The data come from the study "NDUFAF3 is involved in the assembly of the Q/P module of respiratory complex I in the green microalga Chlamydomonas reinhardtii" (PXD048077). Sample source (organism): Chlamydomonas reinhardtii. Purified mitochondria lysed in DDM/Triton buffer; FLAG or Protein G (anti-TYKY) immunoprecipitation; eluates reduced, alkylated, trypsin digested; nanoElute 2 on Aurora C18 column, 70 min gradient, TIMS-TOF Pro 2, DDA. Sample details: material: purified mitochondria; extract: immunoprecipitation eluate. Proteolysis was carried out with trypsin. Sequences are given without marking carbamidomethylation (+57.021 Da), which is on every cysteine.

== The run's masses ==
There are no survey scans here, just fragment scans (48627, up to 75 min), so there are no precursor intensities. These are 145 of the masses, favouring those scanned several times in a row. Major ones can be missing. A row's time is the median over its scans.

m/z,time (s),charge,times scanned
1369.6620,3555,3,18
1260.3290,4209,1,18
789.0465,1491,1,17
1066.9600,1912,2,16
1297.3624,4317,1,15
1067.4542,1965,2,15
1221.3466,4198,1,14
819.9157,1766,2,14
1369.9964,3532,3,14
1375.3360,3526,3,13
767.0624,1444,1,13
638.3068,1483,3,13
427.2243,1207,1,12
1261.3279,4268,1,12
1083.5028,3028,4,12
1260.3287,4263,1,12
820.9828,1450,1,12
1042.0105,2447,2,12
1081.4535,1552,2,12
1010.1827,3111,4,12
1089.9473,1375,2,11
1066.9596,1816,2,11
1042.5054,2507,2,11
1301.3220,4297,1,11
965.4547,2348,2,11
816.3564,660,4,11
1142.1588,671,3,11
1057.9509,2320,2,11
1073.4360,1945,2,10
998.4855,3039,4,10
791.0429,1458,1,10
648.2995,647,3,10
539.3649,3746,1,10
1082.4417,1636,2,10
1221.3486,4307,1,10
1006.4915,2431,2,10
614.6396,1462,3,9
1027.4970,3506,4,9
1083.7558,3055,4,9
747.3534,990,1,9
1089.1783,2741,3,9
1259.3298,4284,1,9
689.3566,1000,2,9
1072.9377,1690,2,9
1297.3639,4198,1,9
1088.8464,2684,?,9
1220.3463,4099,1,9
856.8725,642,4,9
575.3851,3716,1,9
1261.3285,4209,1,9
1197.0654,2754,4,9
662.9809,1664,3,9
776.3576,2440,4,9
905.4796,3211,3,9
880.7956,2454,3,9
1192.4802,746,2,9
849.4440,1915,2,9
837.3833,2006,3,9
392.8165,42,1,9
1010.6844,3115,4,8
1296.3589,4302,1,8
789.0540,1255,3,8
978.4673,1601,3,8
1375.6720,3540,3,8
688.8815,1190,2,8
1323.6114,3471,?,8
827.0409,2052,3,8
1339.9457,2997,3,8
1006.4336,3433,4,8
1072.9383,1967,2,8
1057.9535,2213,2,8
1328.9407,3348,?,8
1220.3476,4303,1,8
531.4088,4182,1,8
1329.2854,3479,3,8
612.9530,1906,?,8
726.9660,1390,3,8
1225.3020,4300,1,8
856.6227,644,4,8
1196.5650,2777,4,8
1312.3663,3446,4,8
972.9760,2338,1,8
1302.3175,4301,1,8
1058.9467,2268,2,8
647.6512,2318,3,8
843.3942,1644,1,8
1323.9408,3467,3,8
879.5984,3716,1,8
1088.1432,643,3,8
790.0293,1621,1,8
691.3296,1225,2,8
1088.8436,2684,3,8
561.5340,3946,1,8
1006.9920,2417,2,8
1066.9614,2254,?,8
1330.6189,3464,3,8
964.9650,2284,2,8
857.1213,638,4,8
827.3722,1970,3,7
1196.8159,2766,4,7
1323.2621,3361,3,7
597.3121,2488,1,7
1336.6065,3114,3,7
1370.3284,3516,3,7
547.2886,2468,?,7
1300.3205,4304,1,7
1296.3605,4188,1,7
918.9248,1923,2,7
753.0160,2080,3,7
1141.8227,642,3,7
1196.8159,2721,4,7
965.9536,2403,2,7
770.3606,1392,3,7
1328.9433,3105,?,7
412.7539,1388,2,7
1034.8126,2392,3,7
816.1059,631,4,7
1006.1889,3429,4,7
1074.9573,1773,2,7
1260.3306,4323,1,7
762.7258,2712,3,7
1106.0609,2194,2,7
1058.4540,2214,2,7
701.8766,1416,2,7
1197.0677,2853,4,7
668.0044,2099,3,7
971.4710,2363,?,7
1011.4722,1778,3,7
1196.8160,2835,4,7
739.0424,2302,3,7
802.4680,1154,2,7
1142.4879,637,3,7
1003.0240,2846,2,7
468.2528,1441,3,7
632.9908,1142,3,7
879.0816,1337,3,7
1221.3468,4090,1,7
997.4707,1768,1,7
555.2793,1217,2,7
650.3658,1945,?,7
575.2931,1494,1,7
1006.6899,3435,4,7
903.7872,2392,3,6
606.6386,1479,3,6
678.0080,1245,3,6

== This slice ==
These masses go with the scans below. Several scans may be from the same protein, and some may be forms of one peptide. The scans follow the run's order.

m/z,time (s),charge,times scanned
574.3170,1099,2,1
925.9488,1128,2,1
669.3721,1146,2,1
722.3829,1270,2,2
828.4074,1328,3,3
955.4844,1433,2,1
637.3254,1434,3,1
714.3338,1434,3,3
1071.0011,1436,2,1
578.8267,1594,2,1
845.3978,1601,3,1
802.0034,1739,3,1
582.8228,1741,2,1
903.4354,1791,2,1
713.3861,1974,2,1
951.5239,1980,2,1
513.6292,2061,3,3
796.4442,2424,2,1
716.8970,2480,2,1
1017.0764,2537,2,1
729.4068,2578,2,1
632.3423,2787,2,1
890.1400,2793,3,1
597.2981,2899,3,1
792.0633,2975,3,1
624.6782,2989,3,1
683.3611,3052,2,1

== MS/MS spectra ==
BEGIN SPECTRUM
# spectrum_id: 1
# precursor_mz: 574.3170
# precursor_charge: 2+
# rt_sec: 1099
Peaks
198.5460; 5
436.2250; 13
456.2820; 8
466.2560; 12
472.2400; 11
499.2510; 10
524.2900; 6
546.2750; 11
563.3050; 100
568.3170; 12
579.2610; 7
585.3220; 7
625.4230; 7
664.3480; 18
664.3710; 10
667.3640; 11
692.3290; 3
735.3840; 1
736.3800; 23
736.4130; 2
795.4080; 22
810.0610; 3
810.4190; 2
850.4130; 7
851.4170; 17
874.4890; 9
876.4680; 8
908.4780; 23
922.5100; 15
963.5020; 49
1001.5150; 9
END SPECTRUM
Sequence: ALLDATPGHPR
Reliability: 0.99
Next best: none found
Fragment matches:
* 466.2560 = y4
* 563.3050 = y5
* 664.3480 = y6
* 735.3840 = y7
* 850.4130 = y8
* 963.5020 = y9
* 585.3220 = b6
* 876.4680 = b9
* 546.2750 = y5-NH3
* 664.3710 = b7-H2O

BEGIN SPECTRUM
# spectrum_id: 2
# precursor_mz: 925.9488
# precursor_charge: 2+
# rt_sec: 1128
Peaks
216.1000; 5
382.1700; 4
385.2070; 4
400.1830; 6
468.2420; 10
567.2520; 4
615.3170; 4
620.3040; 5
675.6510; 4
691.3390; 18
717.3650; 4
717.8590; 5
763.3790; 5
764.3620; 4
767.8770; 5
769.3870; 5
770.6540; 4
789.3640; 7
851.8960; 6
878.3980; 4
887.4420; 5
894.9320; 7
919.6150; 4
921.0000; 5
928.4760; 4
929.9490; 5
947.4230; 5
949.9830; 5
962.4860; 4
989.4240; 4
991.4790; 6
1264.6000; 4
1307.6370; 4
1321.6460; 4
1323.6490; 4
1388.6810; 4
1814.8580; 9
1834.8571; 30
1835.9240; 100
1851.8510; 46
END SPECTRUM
Sequence: SGATTLGGGSAASAAASTADAR
Reliability: 0.90
Next best: none found
Fragment matches:
* 620.3040 = y6
* 691.3390 = y7
* 991.4790 = y11
* 717.3650 = y17 2+
* 767.8770 = y18 2+
* 216.1000 = b3
* 789.3640 = b10
* 400.1830 = b5-H2O

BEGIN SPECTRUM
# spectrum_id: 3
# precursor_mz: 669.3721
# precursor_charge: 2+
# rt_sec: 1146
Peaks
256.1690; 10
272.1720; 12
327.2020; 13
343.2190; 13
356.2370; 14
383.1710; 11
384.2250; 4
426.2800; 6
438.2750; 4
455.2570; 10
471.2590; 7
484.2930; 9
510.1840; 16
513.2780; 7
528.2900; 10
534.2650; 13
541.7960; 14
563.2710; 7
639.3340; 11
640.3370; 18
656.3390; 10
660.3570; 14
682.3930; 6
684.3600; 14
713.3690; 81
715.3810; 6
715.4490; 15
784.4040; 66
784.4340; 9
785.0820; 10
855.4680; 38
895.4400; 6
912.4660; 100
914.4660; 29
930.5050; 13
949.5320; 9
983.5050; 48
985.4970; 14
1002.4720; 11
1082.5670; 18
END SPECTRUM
Sequence: ALAVAGAAGGAGGAAPR
Reliability: 0.99
Next best: none found
Fragment matches:
* 272.1720 = y2
* 471.2590 = y5
* 528.2900 = y6
* 656.3390 = y8
* 713.3690 = y9
* 784.4040 = y10
* 912.4660 = y12
* 983.5050 = y13
* 1082.5670 = y14
* 541.7960 = y14 2+
* 256.1690 = b3
* 682.3930 = b9
* 895.4400 = y12-NH3
* 660.3570 = parent-H2O 2+

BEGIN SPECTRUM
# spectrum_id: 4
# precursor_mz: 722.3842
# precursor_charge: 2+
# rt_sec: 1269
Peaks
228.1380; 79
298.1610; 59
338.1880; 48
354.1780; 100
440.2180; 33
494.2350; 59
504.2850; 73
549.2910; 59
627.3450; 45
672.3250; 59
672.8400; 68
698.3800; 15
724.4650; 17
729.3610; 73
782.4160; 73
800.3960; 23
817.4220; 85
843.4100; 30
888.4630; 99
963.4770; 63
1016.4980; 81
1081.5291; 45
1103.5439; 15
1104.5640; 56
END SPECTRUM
Sequence: VGALSQAAAGNSELR
Reliability: 0.99
Next best: none found
Fragment matches:
* 504.2850 = y4
* 817.4220 = y8
* 888.4630 = y9
* 1016.4980 = y10
* 1103.5439 = y11
* 672.8400 = y14 2+
* 228.1380 = b3
* 627.3450 = b7
* 698.3800 = b8
* 729.3610 = y7-NH3
* 800.3960 = y8-NH3

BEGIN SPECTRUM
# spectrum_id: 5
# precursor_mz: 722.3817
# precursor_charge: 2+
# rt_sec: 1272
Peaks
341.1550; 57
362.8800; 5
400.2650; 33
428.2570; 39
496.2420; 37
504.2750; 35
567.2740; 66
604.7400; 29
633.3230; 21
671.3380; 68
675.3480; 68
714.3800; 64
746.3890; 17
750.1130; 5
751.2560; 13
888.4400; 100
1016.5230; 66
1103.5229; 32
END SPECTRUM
Sequence: VGALSQAAAGNSELR
Reliability: 0.90
Next best: none found
Fragment matches:
* 504.2750 = y4
* 675.3480 = y6
* 746.3890 = y7
* 888.4400 = y9
* 1016.5230 = y10
* 1103.5229 = y11
* 428.2570 = b5

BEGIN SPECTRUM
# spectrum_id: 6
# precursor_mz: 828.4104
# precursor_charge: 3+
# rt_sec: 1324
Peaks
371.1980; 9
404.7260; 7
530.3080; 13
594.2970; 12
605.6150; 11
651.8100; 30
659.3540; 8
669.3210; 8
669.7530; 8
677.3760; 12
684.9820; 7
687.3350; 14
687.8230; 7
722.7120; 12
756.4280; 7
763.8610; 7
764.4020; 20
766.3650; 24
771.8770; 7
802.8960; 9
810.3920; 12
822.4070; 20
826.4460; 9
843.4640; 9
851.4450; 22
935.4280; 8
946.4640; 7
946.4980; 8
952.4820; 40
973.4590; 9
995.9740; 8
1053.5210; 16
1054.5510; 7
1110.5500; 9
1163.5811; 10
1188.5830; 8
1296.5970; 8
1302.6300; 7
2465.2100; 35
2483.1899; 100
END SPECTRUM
Sequence: ITKDGVAASTDGADAGTTSSFAAGGVR
Reliability: 0.90
Next best: none found
Fragment matches:
* 530.3080 = y6
* 677.3760 = y7
* 764.4020 = y8
* 851.4450 = y9
* 952.4820 = y10
* 1053.5210 = y11
* 1110.5500 = y12
* 1296.5970 = y14
* 935.4280 = y21 2+
* 756.4280 = b8
* 843.4640 = b9
* 594.2970 = b13 2+
* 1302.6300 = b14
* 651.8100 = b14 2+
* 687.3350 = b15 2+
* 766.3650 = b17 2+
* 371.1980 = y4-NH3
* 1163.5811 = y13-H2O
* 826.4460 = b9-NH3
* 822.4070 = parent-H2O 3+
* 2483.1899 = parent

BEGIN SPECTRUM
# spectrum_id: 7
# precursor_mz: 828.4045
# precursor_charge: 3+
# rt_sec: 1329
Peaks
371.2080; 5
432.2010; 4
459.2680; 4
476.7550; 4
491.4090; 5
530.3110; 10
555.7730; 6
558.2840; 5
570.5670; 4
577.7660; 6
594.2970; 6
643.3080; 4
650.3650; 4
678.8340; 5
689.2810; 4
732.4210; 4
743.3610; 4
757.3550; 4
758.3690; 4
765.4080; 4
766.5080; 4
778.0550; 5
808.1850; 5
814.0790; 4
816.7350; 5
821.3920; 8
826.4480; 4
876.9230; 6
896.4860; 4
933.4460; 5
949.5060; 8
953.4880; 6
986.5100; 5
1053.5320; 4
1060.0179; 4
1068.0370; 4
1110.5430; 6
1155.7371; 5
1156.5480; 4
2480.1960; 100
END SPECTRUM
The same precursor as scan 6 and at about the same time. The peaks in common include that scan's b13 2+, y6, y11 and y12.
Sequence: ITKDGVAASTDGADAGTTSSFAAGGVR
Reliability: 0.60
Next best: none found
Fragment matches:
* 459.2680 = y5
* 530.3110 = y6
* 476.7550 = y10 2+
* 1053.5320 = y11
* 1110.5430 = y12
* 555.7730 = y12 2+
* 594.2970 = b13 2+
* 371.2080 = y4-NH3
* 643.3080 = b14-NH3 2+
* 757.3550 = b17-H2O 2+

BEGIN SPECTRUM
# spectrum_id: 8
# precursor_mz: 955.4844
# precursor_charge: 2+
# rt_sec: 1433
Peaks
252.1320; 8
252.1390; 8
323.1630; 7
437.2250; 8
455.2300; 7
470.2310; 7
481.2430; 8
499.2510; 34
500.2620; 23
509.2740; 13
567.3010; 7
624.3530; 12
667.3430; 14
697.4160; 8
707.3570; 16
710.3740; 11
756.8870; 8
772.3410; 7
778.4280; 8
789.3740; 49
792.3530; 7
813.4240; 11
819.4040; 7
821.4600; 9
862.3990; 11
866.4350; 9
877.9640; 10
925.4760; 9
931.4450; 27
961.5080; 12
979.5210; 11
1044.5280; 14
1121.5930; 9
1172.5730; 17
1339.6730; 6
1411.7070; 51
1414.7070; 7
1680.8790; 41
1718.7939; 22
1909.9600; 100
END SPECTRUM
Sequence: GTAPATPAAGALAAPGGTACAR
Reliability: 0.90
Next best: none found
Fragment matches:
* 789.3740 = y8
* 931.4450 = y10
* 1044.5280 = y11
* 1172.5730 = y13
* 1411.7070 = y16
* 756.8870 = y17 2+
* 1680.8790 = y19
* 499.2510 = b6
* 667.3430 = b8
* 866.4350 = b11
* 979.5210 = b12
* 1121.5930 = b14
* 772.3410 = y8-NH3
* 481.2430 = b6-H2O
* 961.5080 = b12-H2O
* 1909.9600 = parent
* 509.2740 = internal PATPAA

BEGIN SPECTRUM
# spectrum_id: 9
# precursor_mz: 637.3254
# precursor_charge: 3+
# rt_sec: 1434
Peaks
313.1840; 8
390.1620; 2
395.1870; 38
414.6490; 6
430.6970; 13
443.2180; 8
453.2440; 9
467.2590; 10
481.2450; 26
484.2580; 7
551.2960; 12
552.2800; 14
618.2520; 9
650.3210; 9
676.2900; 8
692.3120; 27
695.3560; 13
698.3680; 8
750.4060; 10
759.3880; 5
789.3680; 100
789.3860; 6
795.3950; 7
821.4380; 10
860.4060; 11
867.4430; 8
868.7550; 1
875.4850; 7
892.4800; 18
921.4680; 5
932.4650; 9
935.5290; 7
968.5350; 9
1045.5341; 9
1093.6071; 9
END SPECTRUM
Sequence: GTAPATPAAGALAAPGGTACAR
Reliability: 0.60
Next best: none found
Fragment matches:
* 692.3120 = y7
* 789.3680 = y8
* 395.1870 = y8 2+
* 860.4060 = y9
* 795.3950 = b10
* 867.4430 = y20-H2O 2+
* 481.2450 = b6-H2O
* 313.1840 = internal AGAL

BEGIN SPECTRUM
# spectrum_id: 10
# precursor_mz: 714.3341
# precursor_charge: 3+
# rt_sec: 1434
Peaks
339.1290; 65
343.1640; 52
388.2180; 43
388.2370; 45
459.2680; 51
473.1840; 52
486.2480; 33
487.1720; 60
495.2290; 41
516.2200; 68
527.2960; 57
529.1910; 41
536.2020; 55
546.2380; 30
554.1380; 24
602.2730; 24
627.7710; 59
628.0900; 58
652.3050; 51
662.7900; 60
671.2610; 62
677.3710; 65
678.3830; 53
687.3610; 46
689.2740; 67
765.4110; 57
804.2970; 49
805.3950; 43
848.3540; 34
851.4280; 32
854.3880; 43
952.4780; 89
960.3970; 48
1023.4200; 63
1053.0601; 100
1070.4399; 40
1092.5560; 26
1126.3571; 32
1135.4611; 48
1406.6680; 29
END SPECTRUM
Compared with scan 6, this peptide measures about 342.23 Da lighter. Shared peaks include that scan's y7, y9 and y10. Shifted by that mass: scan 6's b14 to 960.3970 (b11 here).
Sequence: DGVAASTDGADAGTTSSFAAGGVR
Reliability: 0.90
Next best: none found
Fragment matches:
* 388.2370 = y4
* 459.2680 = y5
* 677.3710 = y7
* 851.4280 = y9
* 952.4780 = y10
* 343.1640 = b4
* 602.2730 = b7
* 960.3970 = b11
* 1092.5560 = y12-H2O
* 1406.6680 = y16-H2O
* 1070.4399 = b13-H2O

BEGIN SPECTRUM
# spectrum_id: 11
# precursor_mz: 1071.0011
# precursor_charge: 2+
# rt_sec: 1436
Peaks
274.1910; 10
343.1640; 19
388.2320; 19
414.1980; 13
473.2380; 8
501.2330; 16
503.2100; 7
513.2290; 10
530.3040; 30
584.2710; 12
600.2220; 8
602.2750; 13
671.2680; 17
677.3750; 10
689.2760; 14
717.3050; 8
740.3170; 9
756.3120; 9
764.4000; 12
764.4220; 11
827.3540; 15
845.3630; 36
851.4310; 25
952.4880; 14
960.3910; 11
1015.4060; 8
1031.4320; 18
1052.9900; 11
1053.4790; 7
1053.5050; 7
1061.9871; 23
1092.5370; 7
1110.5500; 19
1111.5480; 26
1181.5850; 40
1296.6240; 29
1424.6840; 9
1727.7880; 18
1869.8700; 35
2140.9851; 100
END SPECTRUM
The same neutral mass as scan 10, at another charge and at about the same time. The peaks in common include that scan's b4, b7, b11, y4, y7, y9 and y10.
Sequence: DGVAASTDGADAGTTSSFAAGGVR
Reliability: 0.99
Next best: none found
Fragment matches:
* 274.1910 = y2
* 388.2320 = y4
* 530.3040 = y6
* 677.3750 = y7
* 764.4000 = y8
* 851.4310 = y9
* 952.4880 = y10
* 1110.5500 = y12
* 1181.5850 = y13
* 1296.6240 = y14
* 1424.6840 = y16
* 1727.7880 = y19
* 1869.8700 = y21
* 343.1640 = b4
* 414.1980 = b5
* 501.2330 = b6
* 602.2750 = b7
* 717.3050 = b8
* 845.3630 = b10
* 960.3910 = b11
* 1031.4320 = b12
* 1092.5370 = y12-H2O
* 584.2710 = b7-H2O
* 756.3120 = b9-H2O
* 827.3540 = b10-H2O
* 473.2380 = a6
* 1061.9871 = parent-H2O 2+
* 2140.9851 = parent
* 1111.5480 = y12 M+1

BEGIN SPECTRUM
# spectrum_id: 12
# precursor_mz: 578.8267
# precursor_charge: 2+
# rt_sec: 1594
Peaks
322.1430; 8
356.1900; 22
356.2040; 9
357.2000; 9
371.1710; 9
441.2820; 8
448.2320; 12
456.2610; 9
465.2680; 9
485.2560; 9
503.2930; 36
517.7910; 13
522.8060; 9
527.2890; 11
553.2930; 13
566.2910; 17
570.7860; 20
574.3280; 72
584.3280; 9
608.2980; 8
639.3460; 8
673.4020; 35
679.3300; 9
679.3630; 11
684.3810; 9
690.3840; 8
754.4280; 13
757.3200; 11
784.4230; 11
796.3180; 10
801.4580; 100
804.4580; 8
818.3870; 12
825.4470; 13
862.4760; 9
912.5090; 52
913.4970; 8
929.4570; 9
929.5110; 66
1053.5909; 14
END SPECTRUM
Sequence: NLQQVASQLR
Reliability: 0.99
Next best: none found
Fragment matches:
* 503.2930 = y4
* 574.3280 = y5
* 673.4020 = y6
* 801.4580 = y7
* 929.5110 = y8
* 465.2680 = y8 2+
* 356.1900 = b3
* 784.4230 = y7-NH3
* 456.2610 = y8-H2O 2+
* 566.2910 = b5-NH3

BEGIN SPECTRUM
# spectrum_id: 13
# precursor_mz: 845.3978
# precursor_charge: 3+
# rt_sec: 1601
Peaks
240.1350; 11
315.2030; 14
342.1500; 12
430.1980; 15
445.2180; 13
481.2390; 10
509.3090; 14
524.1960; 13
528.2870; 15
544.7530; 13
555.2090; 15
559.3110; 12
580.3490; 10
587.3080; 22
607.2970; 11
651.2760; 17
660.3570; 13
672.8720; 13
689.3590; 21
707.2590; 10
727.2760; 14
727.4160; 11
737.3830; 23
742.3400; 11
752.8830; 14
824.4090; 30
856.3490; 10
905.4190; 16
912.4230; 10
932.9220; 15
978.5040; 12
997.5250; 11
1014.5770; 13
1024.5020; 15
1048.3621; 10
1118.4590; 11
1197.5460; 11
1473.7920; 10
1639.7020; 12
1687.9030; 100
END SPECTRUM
Sequence: EQLLGEGPEAGADADADAEDAPPPAK
Reliability: 0.90
Next best: none found
Fragment matches:
* 315.2030 = y3
* 509.3090 = y5
* 580.3490 = y6
* 932.9220 = y20 2+
* 824.4090 = b8
* 1024.5020 = b10
* 1639.7020 = b17

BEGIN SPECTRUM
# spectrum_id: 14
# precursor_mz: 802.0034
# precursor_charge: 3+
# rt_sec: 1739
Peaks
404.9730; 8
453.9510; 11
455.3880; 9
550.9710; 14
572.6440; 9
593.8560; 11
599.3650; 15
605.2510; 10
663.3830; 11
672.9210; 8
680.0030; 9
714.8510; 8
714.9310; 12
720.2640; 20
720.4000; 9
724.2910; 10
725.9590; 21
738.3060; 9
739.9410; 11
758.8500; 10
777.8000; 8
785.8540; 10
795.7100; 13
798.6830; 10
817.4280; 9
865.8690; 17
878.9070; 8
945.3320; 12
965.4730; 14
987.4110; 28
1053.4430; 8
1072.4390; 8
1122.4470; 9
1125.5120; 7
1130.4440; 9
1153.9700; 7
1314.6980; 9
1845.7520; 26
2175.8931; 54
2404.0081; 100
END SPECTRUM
Sequence: VEAMQDCRECCGGMGFLAANK
Reliability: 0.99
Next best: none found
Fragment matches:
* 663.3830 = y6
* 720.4000 = y7
* 1125.5120 = y11
* 785.8540 = y14 2+
* 865.8690 = y15 2+
* 1845.7520 = y16
* 987.4110 = y17 2+
* 2175.8931 = y19
* 720.2640 = b11 2+
* 1072.4390 = b19 2+
* 2404.0081 = parent

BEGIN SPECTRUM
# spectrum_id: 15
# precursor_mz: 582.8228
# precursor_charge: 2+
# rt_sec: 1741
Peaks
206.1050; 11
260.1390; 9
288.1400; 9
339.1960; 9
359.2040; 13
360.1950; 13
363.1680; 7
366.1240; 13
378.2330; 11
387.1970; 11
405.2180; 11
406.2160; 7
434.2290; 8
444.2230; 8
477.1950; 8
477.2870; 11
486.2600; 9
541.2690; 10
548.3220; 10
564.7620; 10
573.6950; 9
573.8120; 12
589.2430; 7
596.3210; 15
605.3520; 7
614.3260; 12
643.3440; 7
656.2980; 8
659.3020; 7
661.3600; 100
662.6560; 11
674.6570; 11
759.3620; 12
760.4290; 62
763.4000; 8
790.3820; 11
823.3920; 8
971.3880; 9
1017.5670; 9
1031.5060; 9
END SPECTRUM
Sequence: FGTVVGGLTTGR
Reliability: 0.90
Next best: none found
Fragment matches:
* 661.3600 = y7
* 760.4290 = y8
* 1017.5670 = y11
* 643.3440 = y7-H2O
* 387.1970 = b4-H2O
* 573.8120 = parent-H2O 2+

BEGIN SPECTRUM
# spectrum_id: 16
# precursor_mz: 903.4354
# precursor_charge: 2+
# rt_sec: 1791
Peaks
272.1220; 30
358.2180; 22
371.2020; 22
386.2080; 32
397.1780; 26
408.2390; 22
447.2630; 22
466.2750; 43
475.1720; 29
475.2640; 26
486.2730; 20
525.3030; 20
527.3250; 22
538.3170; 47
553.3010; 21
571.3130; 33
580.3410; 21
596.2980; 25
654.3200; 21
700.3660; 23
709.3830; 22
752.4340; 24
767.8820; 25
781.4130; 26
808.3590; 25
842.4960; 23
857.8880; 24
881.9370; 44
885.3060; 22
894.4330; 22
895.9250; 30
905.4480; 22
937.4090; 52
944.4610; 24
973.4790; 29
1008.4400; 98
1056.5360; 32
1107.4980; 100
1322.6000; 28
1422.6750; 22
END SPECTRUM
Sequence: EAALVSQVAEDM(+15.99)AAAASR
Reliability: 0.90
Next best: none found
Fragment matches:
* 475.2640 = y5
* 808.3590 = y8
* 937.4090 = y9
* 1008.4400 = y10
* 1107.4980 = y11
* 1322.6000 = y13
* 767.8820 = y15 2+
* 272.1220 = b3
* 571.3130 = b6
* 386.2080 = y4-H2O
* 466.2750 = b5-H2O
* 553.3010 = b6-H2O
* 781.4130 = b8-NH3
* 894.4330 = parent-H2O 2+

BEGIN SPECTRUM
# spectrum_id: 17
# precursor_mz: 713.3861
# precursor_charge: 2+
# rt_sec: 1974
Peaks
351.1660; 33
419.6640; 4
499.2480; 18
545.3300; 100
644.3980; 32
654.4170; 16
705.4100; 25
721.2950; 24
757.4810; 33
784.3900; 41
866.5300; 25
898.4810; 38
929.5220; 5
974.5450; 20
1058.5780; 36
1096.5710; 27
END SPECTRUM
Sequence: (-17.03)-QQKEDGIVGVLEK
Reliability: 0.90
Next best: none found
Fragment matches:
* 545.3300 = y5
* 644.3980 = y6
* 757.4810 = y7
* 929.5220 = y9
* 1058.5780 = y10
* 351.1660 = b3-NH3

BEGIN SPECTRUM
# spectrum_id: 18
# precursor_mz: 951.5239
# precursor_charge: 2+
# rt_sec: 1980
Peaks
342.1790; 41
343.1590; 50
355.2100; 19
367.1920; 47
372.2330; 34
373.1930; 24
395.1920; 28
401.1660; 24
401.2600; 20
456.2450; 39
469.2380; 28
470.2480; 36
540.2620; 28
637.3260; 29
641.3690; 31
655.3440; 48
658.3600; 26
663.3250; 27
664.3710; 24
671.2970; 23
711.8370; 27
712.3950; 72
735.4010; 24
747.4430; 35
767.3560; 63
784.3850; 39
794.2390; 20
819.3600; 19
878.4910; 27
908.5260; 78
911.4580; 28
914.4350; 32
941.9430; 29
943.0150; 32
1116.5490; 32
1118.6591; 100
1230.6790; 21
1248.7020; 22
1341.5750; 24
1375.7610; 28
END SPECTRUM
Sequence: EALAAAQEPLPVAPTAPGAK
Reliability: 0.90
Next best: none found
Fragment matches:
* 641.3690 = y7
* 712.3950 = y8
* 908.5260 = y10
* 1118.6591 = y12
* 1375.7610 = y14
* 456.2450 = b5
* 655.3440 = b7
* 784.3850 = b8
* 1230.6790 = y13-NH3
* 878.4910 = y19-NH3 2+
* 367.1920 = b4-H2O
* 637.3260 = b7-H2O
* 767.3560 = b8-NH3
* 943.0150 = parent-NH3 2+
* 342.1790 = internal AAAQ

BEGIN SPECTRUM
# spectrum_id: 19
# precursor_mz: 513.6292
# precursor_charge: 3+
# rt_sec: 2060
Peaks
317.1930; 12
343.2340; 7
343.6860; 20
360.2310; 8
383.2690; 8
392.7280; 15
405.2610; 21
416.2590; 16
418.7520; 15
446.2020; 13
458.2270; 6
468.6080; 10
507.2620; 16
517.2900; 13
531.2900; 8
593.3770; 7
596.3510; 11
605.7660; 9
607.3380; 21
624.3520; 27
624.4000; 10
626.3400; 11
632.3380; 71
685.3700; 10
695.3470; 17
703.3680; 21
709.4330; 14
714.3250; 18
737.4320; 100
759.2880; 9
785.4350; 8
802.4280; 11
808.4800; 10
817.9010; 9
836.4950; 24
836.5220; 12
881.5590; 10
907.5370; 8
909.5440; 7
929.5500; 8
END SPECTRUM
Sequence: N(+0.98)GRVPVLVATDVAAR
Reliability: 0.95
Next best: none found
Fragment matches:
* 317.1930 = y3
* 416.2590 = y4
* 531.2900 = y5
* 632.3380 = y6
* 703.3680 = y7
* 802.4280 = y8
* 624.3520 = b6
* 737.4320 = b7
* 836.4950 = b8
* 418.7520 = b8 2+
* 907.5370 = b9
* 685.3700 = y7-H2O
* 507.2620 = b5-H2O
* 596.3510 = a6
* 709.4330 = a7

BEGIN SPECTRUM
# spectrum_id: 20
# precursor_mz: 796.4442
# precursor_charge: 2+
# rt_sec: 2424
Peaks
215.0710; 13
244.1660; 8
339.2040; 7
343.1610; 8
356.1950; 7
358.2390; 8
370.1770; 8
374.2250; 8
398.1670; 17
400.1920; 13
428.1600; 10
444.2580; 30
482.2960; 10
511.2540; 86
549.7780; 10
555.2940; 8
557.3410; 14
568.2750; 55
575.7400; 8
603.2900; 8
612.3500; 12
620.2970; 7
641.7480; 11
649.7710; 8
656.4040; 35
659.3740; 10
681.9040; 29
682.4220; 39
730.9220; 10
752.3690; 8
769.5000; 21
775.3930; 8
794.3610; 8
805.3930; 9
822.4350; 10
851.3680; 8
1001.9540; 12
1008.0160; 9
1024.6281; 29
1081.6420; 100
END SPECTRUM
Sequence: GGDPALGPSALVLAPTR
Reliability: 0.99
Next best: none found
Fragment matches:
* 444.2580 = y4
* 557.3410 = y5
* 656.4040 = y6
* 769.5000 = y7
* 1024.6281 = y10
* 1081.6420 = y11
* 681.9040 = y14 2+
* 398.1670 = b5
* 511.2540 = b6
* 568.2750 = b7
* 752.3690 = b9
* 356.1950 = y3-NH3
* 730.9220 = y15-NH3 2+
* 805.3930 = b10-H2O
* 339.2040 = internal PALG

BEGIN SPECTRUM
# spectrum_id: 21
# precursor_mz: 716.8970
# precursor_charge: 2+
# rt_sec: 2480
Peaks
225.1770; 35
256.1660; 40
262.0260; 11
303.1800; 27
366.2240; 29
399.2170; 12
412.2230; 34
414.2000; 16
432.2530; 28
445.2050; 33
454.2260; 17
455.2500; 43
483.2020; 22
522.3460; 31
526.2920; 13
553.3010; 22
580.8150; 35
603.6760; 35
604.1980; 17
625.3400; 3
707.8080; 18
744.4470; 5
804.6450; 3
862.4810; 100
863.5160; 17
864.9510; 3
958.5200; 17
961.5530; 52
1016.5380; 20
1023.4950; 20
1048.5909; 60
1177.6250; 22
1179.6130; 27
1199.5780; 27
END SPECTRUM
Sequence: AALESVFPVSAVSR
Reliability: 0.90
Next best: none found
Fragment matches:
* 432.2530 = y4
* 862.4810 = y8
* 961.5530 = y9
* 1048.5909 = y10
* 1177.6250 = y11
* 256.1660 = b3
* 454.2260 = b5-H2O
* 553.3010 = b6-H2O

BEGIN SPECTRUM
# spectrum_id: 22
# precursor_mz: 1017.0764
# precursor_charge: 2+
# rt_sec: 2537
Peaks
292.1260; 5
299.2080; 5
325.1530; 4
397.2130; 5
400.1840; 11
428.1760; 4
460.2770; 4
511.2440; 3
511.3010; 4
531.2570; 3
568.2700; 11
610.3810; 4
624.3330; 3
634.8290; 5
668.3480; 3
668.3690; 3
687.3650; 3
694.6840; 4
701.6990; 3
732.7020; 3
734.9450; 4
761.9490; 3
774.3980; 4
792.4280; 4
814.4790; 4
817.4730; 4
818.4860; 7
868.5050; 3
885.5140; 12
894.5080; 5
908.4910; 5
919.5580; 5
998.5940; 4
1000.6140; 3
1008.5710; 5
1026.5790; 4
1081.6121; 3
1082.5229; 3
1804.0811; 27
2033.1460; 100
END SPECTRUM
Compared with scan 20, the neutral mass is about 441.26 Da heavier. The peaks in common include that scan's b6 and b7. Moved by the same mass: scan 20's y4 to 885.5140 (y8 here), y5 to 998.5940 (y9 here).
Sequence: GGDPALGPSALVLAPTRELAK
Reliability: 0.90
Next best: none found
Fragment matches:
* 460.2770 = y4
* 814.4790 = y7
* 885.5140 = y8
* 998.5940 = y9
* 761.9490 = y15 2+
* 818.4860 = y16 2+
* 1804.0811 = y18
* 511.2440 = b6
* 568.2700 = b7
* 908.4910 = b19 2+
* 868.5050 = y8-NH3
* 1008.5710 = parent-NH3 2+
* 668.3690 = internal PTRELA

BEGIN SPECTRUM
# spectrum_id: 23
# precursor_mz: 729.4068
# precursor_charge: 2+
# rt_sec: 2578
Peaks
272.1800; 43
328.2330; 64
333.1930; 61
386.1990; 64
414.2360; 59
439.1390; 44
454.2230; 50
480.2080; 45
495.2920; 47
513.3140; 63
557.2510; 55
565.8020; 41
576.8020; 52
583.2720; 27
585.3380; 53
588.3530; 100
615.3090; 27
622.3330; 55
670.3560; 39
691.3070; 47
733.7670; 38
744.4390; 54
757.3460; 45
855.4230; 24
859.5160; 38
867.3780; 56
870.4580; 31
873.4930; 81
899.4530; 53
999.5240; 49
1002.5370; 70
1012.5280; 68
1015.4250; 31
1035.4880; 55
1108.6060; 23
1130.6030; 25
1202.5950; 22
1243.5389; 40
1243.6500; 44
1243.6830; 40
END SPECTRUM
Sequence: TIIQEEGVAALWK
Reliability: 0.99
Next best: none found
Fragment matches:
* 333.1930 = y2
* 588.3530 = y5
* 744.4390 = y7
* 873.4930 = y8
* 1002.5370 = y9
* 1130.6030 = y10
* 565.8020 = y10 2+
* 1243.6830 = y11
* 622.3330 = y11 2+
* 870.4580 = b8
* 1012.5280 = b10
* 670.3560 = y12-NH3 2+
* 1108.6060 = b11-NH3

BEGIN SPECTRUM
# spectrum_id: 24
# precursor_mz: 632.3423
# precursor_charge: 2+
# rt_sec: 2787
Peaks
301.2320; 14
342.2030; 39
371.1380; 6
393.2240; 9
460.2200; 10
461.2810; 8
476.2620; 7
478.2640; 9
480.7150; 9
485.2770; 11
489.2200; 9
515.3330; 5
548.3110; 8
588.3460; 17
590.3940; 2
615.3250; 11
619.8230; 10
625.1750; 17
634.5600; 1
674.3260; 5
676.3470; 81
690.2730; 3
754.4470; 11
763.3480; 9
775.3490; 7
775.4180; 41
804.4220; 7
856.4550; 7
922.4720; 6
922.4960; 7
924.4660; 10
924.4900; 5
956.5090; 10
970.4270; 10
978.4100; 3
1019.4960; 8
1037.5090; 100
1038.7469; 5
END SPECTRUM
Sequence: LLDFVEAGMIR
Reliability: 0.99
Next best: none found
Fragment matches:
* 476.2620 = y4
* 676.3470 = y6
* 775.4180 = y7
* 922.4720 = y8
* 1037.5090 = y9
* 342.2030 = b3
* 588.3460 = b5
* 1019.4960 = y9-H2O

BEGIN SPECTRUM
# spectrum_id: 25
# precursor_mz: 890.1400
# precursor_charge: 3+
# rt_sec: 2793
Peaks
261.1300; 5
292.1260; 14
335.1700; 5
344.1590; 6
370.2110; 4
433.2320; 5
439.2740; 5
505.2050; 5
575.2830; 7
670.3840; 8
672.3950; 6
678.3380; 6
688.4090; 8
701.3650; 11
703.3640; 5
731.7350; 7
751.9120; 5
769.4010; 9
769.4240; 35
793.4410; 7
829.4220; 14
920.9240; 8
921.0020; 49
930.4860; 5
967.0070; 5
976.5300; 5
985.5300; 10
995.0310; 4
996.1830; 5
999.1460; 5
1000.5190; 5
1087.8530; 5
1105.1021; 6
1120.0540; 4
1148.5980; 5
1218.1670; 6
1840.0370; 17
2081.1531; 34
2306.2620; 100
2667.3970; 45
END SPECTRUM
Sequence: YAGAPQLQPLEVIYSRPDPAEVVR
Reliability: 0.90
Next best: none found
Fragment matches:
* 670.3840 = y6
* 2081.1531 = y18
* 1105.1021 = y19 2+
* 2306.2620 = y20
* 292.1260 = b3
* 701.3650 = b7
* 829.4220 = b8
* 1148.5980 = b21 2+
* 433.2320 = y8-NH3 2+
* 370.2110 = internal QLQ

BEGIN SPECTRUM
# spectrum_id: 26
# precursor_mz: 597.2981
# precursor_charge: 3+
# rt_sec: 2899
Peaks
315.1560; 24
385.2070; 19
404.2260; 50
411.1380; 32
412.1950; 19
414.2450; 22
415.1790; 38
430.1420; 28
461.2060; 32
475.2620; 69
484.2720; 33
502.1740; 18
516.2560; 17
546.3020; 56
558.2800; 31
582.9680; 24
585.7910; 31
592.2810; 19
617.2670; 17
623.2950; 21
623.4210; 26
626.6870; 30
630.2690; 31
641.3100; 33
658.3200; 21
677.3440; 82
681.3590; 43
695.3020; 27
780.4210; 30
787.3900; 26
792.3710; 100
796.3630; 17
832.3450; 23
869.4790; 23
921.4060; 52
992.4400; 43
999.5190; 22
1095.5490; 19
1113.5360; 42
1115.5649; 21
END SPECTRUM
Relative to scan 16, this peptide measures about 15.98 Da lighter. Shared peaks include scan 16's y5. Moved by the same mass: scan 16's y8 to 792.3710, y9 to 921.4060, y10 to 992.4400.
Sequence: EAALVSQVAEDMAAAASR
Reliability: 0.99
Next best: none found
Fragment matches:
* 404.2260 = y4
* 475.2620 = y5
* 546.3020 = y6
* 677.3440 = y7
* 792.3710 = y8
* 921.4060 = y9
* 461.2060 = y9 2+
* 992.4400 = y10
* 385.2070 = b4
* 484.2720 = b5
* 869.4790 = b9
* 1113.5360 = b11
* 681.3590 = b7-H2O
* 780.4210 = b8-H2O
* 1095.5490 = b11-H2O
* 415.1790 = internal VAED

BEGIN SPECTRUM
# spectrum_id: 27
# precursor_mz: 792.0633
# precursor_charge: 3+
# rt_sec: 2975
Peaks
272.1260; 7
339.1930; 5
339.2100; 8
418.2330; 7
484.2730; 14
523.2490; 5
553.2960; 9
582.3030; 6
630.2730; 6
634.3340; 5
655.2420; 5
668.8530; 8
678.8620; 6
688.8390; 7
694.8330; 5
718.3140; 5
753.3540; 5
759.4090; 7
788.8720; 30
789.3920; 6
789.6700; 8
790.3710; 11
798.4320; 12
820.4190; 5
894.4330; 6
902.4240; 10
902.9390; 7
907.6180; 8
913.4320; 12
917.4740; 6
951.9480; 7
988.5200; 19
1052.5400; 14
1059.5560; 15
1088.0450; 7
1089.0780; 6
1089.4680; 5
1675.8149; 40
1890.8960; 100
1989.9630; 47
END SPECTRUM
Relative to scan 26, the neutral mass is about 584.30 Da heavier. The peaks in common include that scan's b5. Shifted by that mass, divided by the ion's charge: scan 26's y4 to 988.5200 (y11 here), y5 to 1059.5560 (y12 here), y9 2+ to 753.3540 (y16 2+ here).
Sequence: EAALVSQVAEDMAAAASRADGAAAK
Reliability: 0.99
Next best: none found
Fragment matches:
* 759.4090 = y8
* 917.4740 = y10
* 988.5200 = y11
* 1059.5560 = y12
* 688.8390 = y15 2+
* 753.3540 = y16 2+
* 788.8720 = y17 2+
* 1675.8149 = y18
* 902.4240 = y19 2+
* 1890.8960 = y20
* 1989.9630 = y21
* 272.1260 = b3
* 484.2730 = b5
* 798.4320 = b8
* 553.2960 = b6-H2O
* 913.4320 = b19-NH3 2+

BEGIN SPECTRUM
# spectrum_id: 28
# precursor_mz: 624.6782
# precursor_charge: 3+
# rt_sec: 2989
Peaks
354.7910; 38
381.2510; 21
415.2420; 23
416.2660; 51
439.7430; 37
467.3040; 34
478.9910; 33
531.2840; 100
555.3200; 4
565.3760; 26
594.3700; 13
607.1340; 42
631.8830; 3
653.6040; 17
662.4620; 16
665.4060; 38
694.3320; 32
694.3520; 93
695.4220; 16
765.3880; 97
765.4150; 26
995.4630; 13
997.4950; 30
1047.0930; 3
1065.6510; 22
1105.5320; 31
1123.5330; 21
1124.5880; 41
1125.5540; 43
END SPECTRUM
Sequence: VLAPLALAGAETAYDVAAR
Reliability: 0.90
Next best: none found
Fragment matches:
* 416.2660 = y4
* 531.2840 = y5
* 694.3520 = y6
* 765.3880 = y7
* 995.4630 = y9
* 1123.5330 = y11
* 381.2510 = b4
* 565.3760 = b6
* 1105.5320 = y11-H2O

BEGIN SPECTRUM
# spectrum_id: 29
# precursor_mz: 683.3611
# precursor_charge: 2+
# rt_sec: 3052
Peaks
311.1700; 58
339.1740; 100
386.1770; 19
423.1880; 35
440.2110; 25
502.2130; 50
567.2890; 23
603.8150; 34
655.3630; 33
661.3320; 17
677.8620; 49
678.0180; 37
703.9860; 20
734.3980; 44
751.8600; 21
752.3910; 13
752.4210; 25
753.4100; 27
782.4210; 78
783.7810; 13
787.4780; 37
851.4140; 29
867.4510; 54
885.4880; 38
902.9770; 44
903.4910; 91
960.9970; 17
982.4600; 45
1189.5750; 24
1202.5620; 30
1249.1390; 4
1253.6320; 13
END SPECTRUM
Sequence: no confident match

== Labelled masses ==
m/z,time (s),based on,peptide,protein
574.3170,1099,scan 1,ALLDATPGHPR,Small ribosomal subunit protein uS9c (A0A2K3E2Q3)
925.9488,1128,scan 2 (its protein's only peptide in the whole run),SGATTLGGGSAASAAASTADAR,Uncharacterized protein (A0A2K3DTS8) (rests on one peptide)
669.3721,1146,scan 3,ALAVAGAAGGAGGAAPR,RNA helicase (A0A2K3DQE6)
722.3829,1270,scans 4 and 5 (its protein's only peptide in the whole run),VGALSQAAAGNSELR,SET domain-containing protein (A0A2K3D711) (rests on one peptide)
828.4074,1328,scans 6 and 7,ITKDGVAASTDGADAGTTSSFAAGGVR,Small ribosomal subunit protein uS9c (A0A2K3E2Q3)
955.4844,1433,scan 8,GTAPATPAAGALAAPGGTACAR,Acyl-coenzyme A oxidase (A0A2K3CUM5)
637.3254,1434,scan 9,GTAPATPAAGALAAPGGTACAR (uncertain),"Acyl-coenzyme A oxidase (A0A2K3CUM5), if the peptide is right"
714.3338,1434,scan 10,DGVAASTDGADAGTTSSFAAGGVR,Small ribosomal subunit protein uS9c (A0A2K3E2Q3)
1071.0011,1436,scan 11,DGVAASTDGADAGTTSSFAAGGVR,Small ribosomal subunit protein uS9c (A0A2K3E2Q3)
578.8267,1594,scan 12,NLQQVASQLR,Small ribosomal subunit protein uS9c (A0A2K3E2Q3)
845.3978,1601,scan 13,EQLLGEGPEAGADADADAEDAPPPAK,RNA helicase (A0A2K3DQE6)
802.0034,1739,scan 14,VEAMQDCRECCGGMGFLAANK,Acyl-coenzyme A oxidase (A0A2K3CUM5)
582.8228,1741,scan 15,FGTVVGGLTTGR,Acyl-coenzyme A oxidase (A0A2K3CUM5)
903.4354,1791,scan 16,EAALVSQVAEDM(+15.99)AAAASR,Acyl-coenzyme A oxidase (A0A2K3CUM5)
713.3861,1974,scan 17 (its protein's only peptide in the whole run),(-17.03)-QQKEDGIVGVLEK,IFT74 (rests on one peptide)
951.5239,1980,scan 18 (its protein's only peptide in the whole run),EALAAAQEPLPVAPTAPGAK,Uncharacterized protein (A0A2K3DPQ1) (rests on one peptide)
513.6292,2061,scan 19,N(+0.98)GRVPVLVATDVAAR,RNA helicase (A0A2K3DQE6)
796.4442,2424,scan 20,GGDPALGPSALVLAPTR,RNA helicase (A0A2K3DQE6)
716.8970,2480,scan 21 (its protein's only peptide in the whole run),AALESVFPVSAVSR,Cilia- and flagella-associated protein 206 (A0A2K3DUY6) (rests on one peptide)
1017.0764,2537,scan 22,GGDPALGPSALVLAPTRELAK,RNA helicase (A0A2K3DQE6)
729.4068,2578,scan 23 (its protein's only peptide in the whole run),TIIQEEGVAALWK,Uncharacterized protein (A8HXK7) (rests on one peptide)
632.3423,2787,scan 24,LLDFVEAGMIR,RNA helicase (A0A2K3DQE6)
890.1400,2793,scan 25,YAGAPQLQPLEVIYSRPDPAEVVR,Small ribosomal subunit protein uS9c (A0A2K3E2Q3)
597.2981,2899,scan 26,EAALVSQVAEDMAAAASR,Acyl-coenzyme A oxidase (A0A2K3CUM5)
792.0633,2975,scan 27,EAALVSQVAEDMAAAASRADGAAAK,Acyl-coenzyme A oxidase (A0A2K3CUM5)
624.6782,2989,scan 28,VLAPLALAGAETAYDVAAR,Small ribosomal subunit protein uS9c (A0A2K3E2Q3)
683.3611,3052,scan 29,unassigned,-

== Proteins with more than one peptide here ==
- Scans 1, 6, 10, 11, 12, 25 and 28: 6 peptides of Small ribosomal subunit protein uS9c (CHLRE_02g106750v5, A0A2K3E2Q3). These scans cover residues 120-146, 159-179, 240-263 and 356-374 of its 446 residues. Scan 7 may belong here too.
- Scans 3, 13, 19, 20, 22 and 24: 6 peptides of RNA helicase (CHLRE_06g291150v5, A0A2K3DQE6). These scans cover residues 328-348, 426-436, 537-562, 565-581 and 630-644 of its 818 residues.
- Scans 8, 14, 15, 16, 26 and 27: 5 peptides of Acyl-coenzyme A oxidase (CHLRE_16g687350v5, A0A2K3CUM5). These scans cover residues 293-304, 395-415, 453-474 and 484-508 of its 632 residues. Scan 9 may belong here too.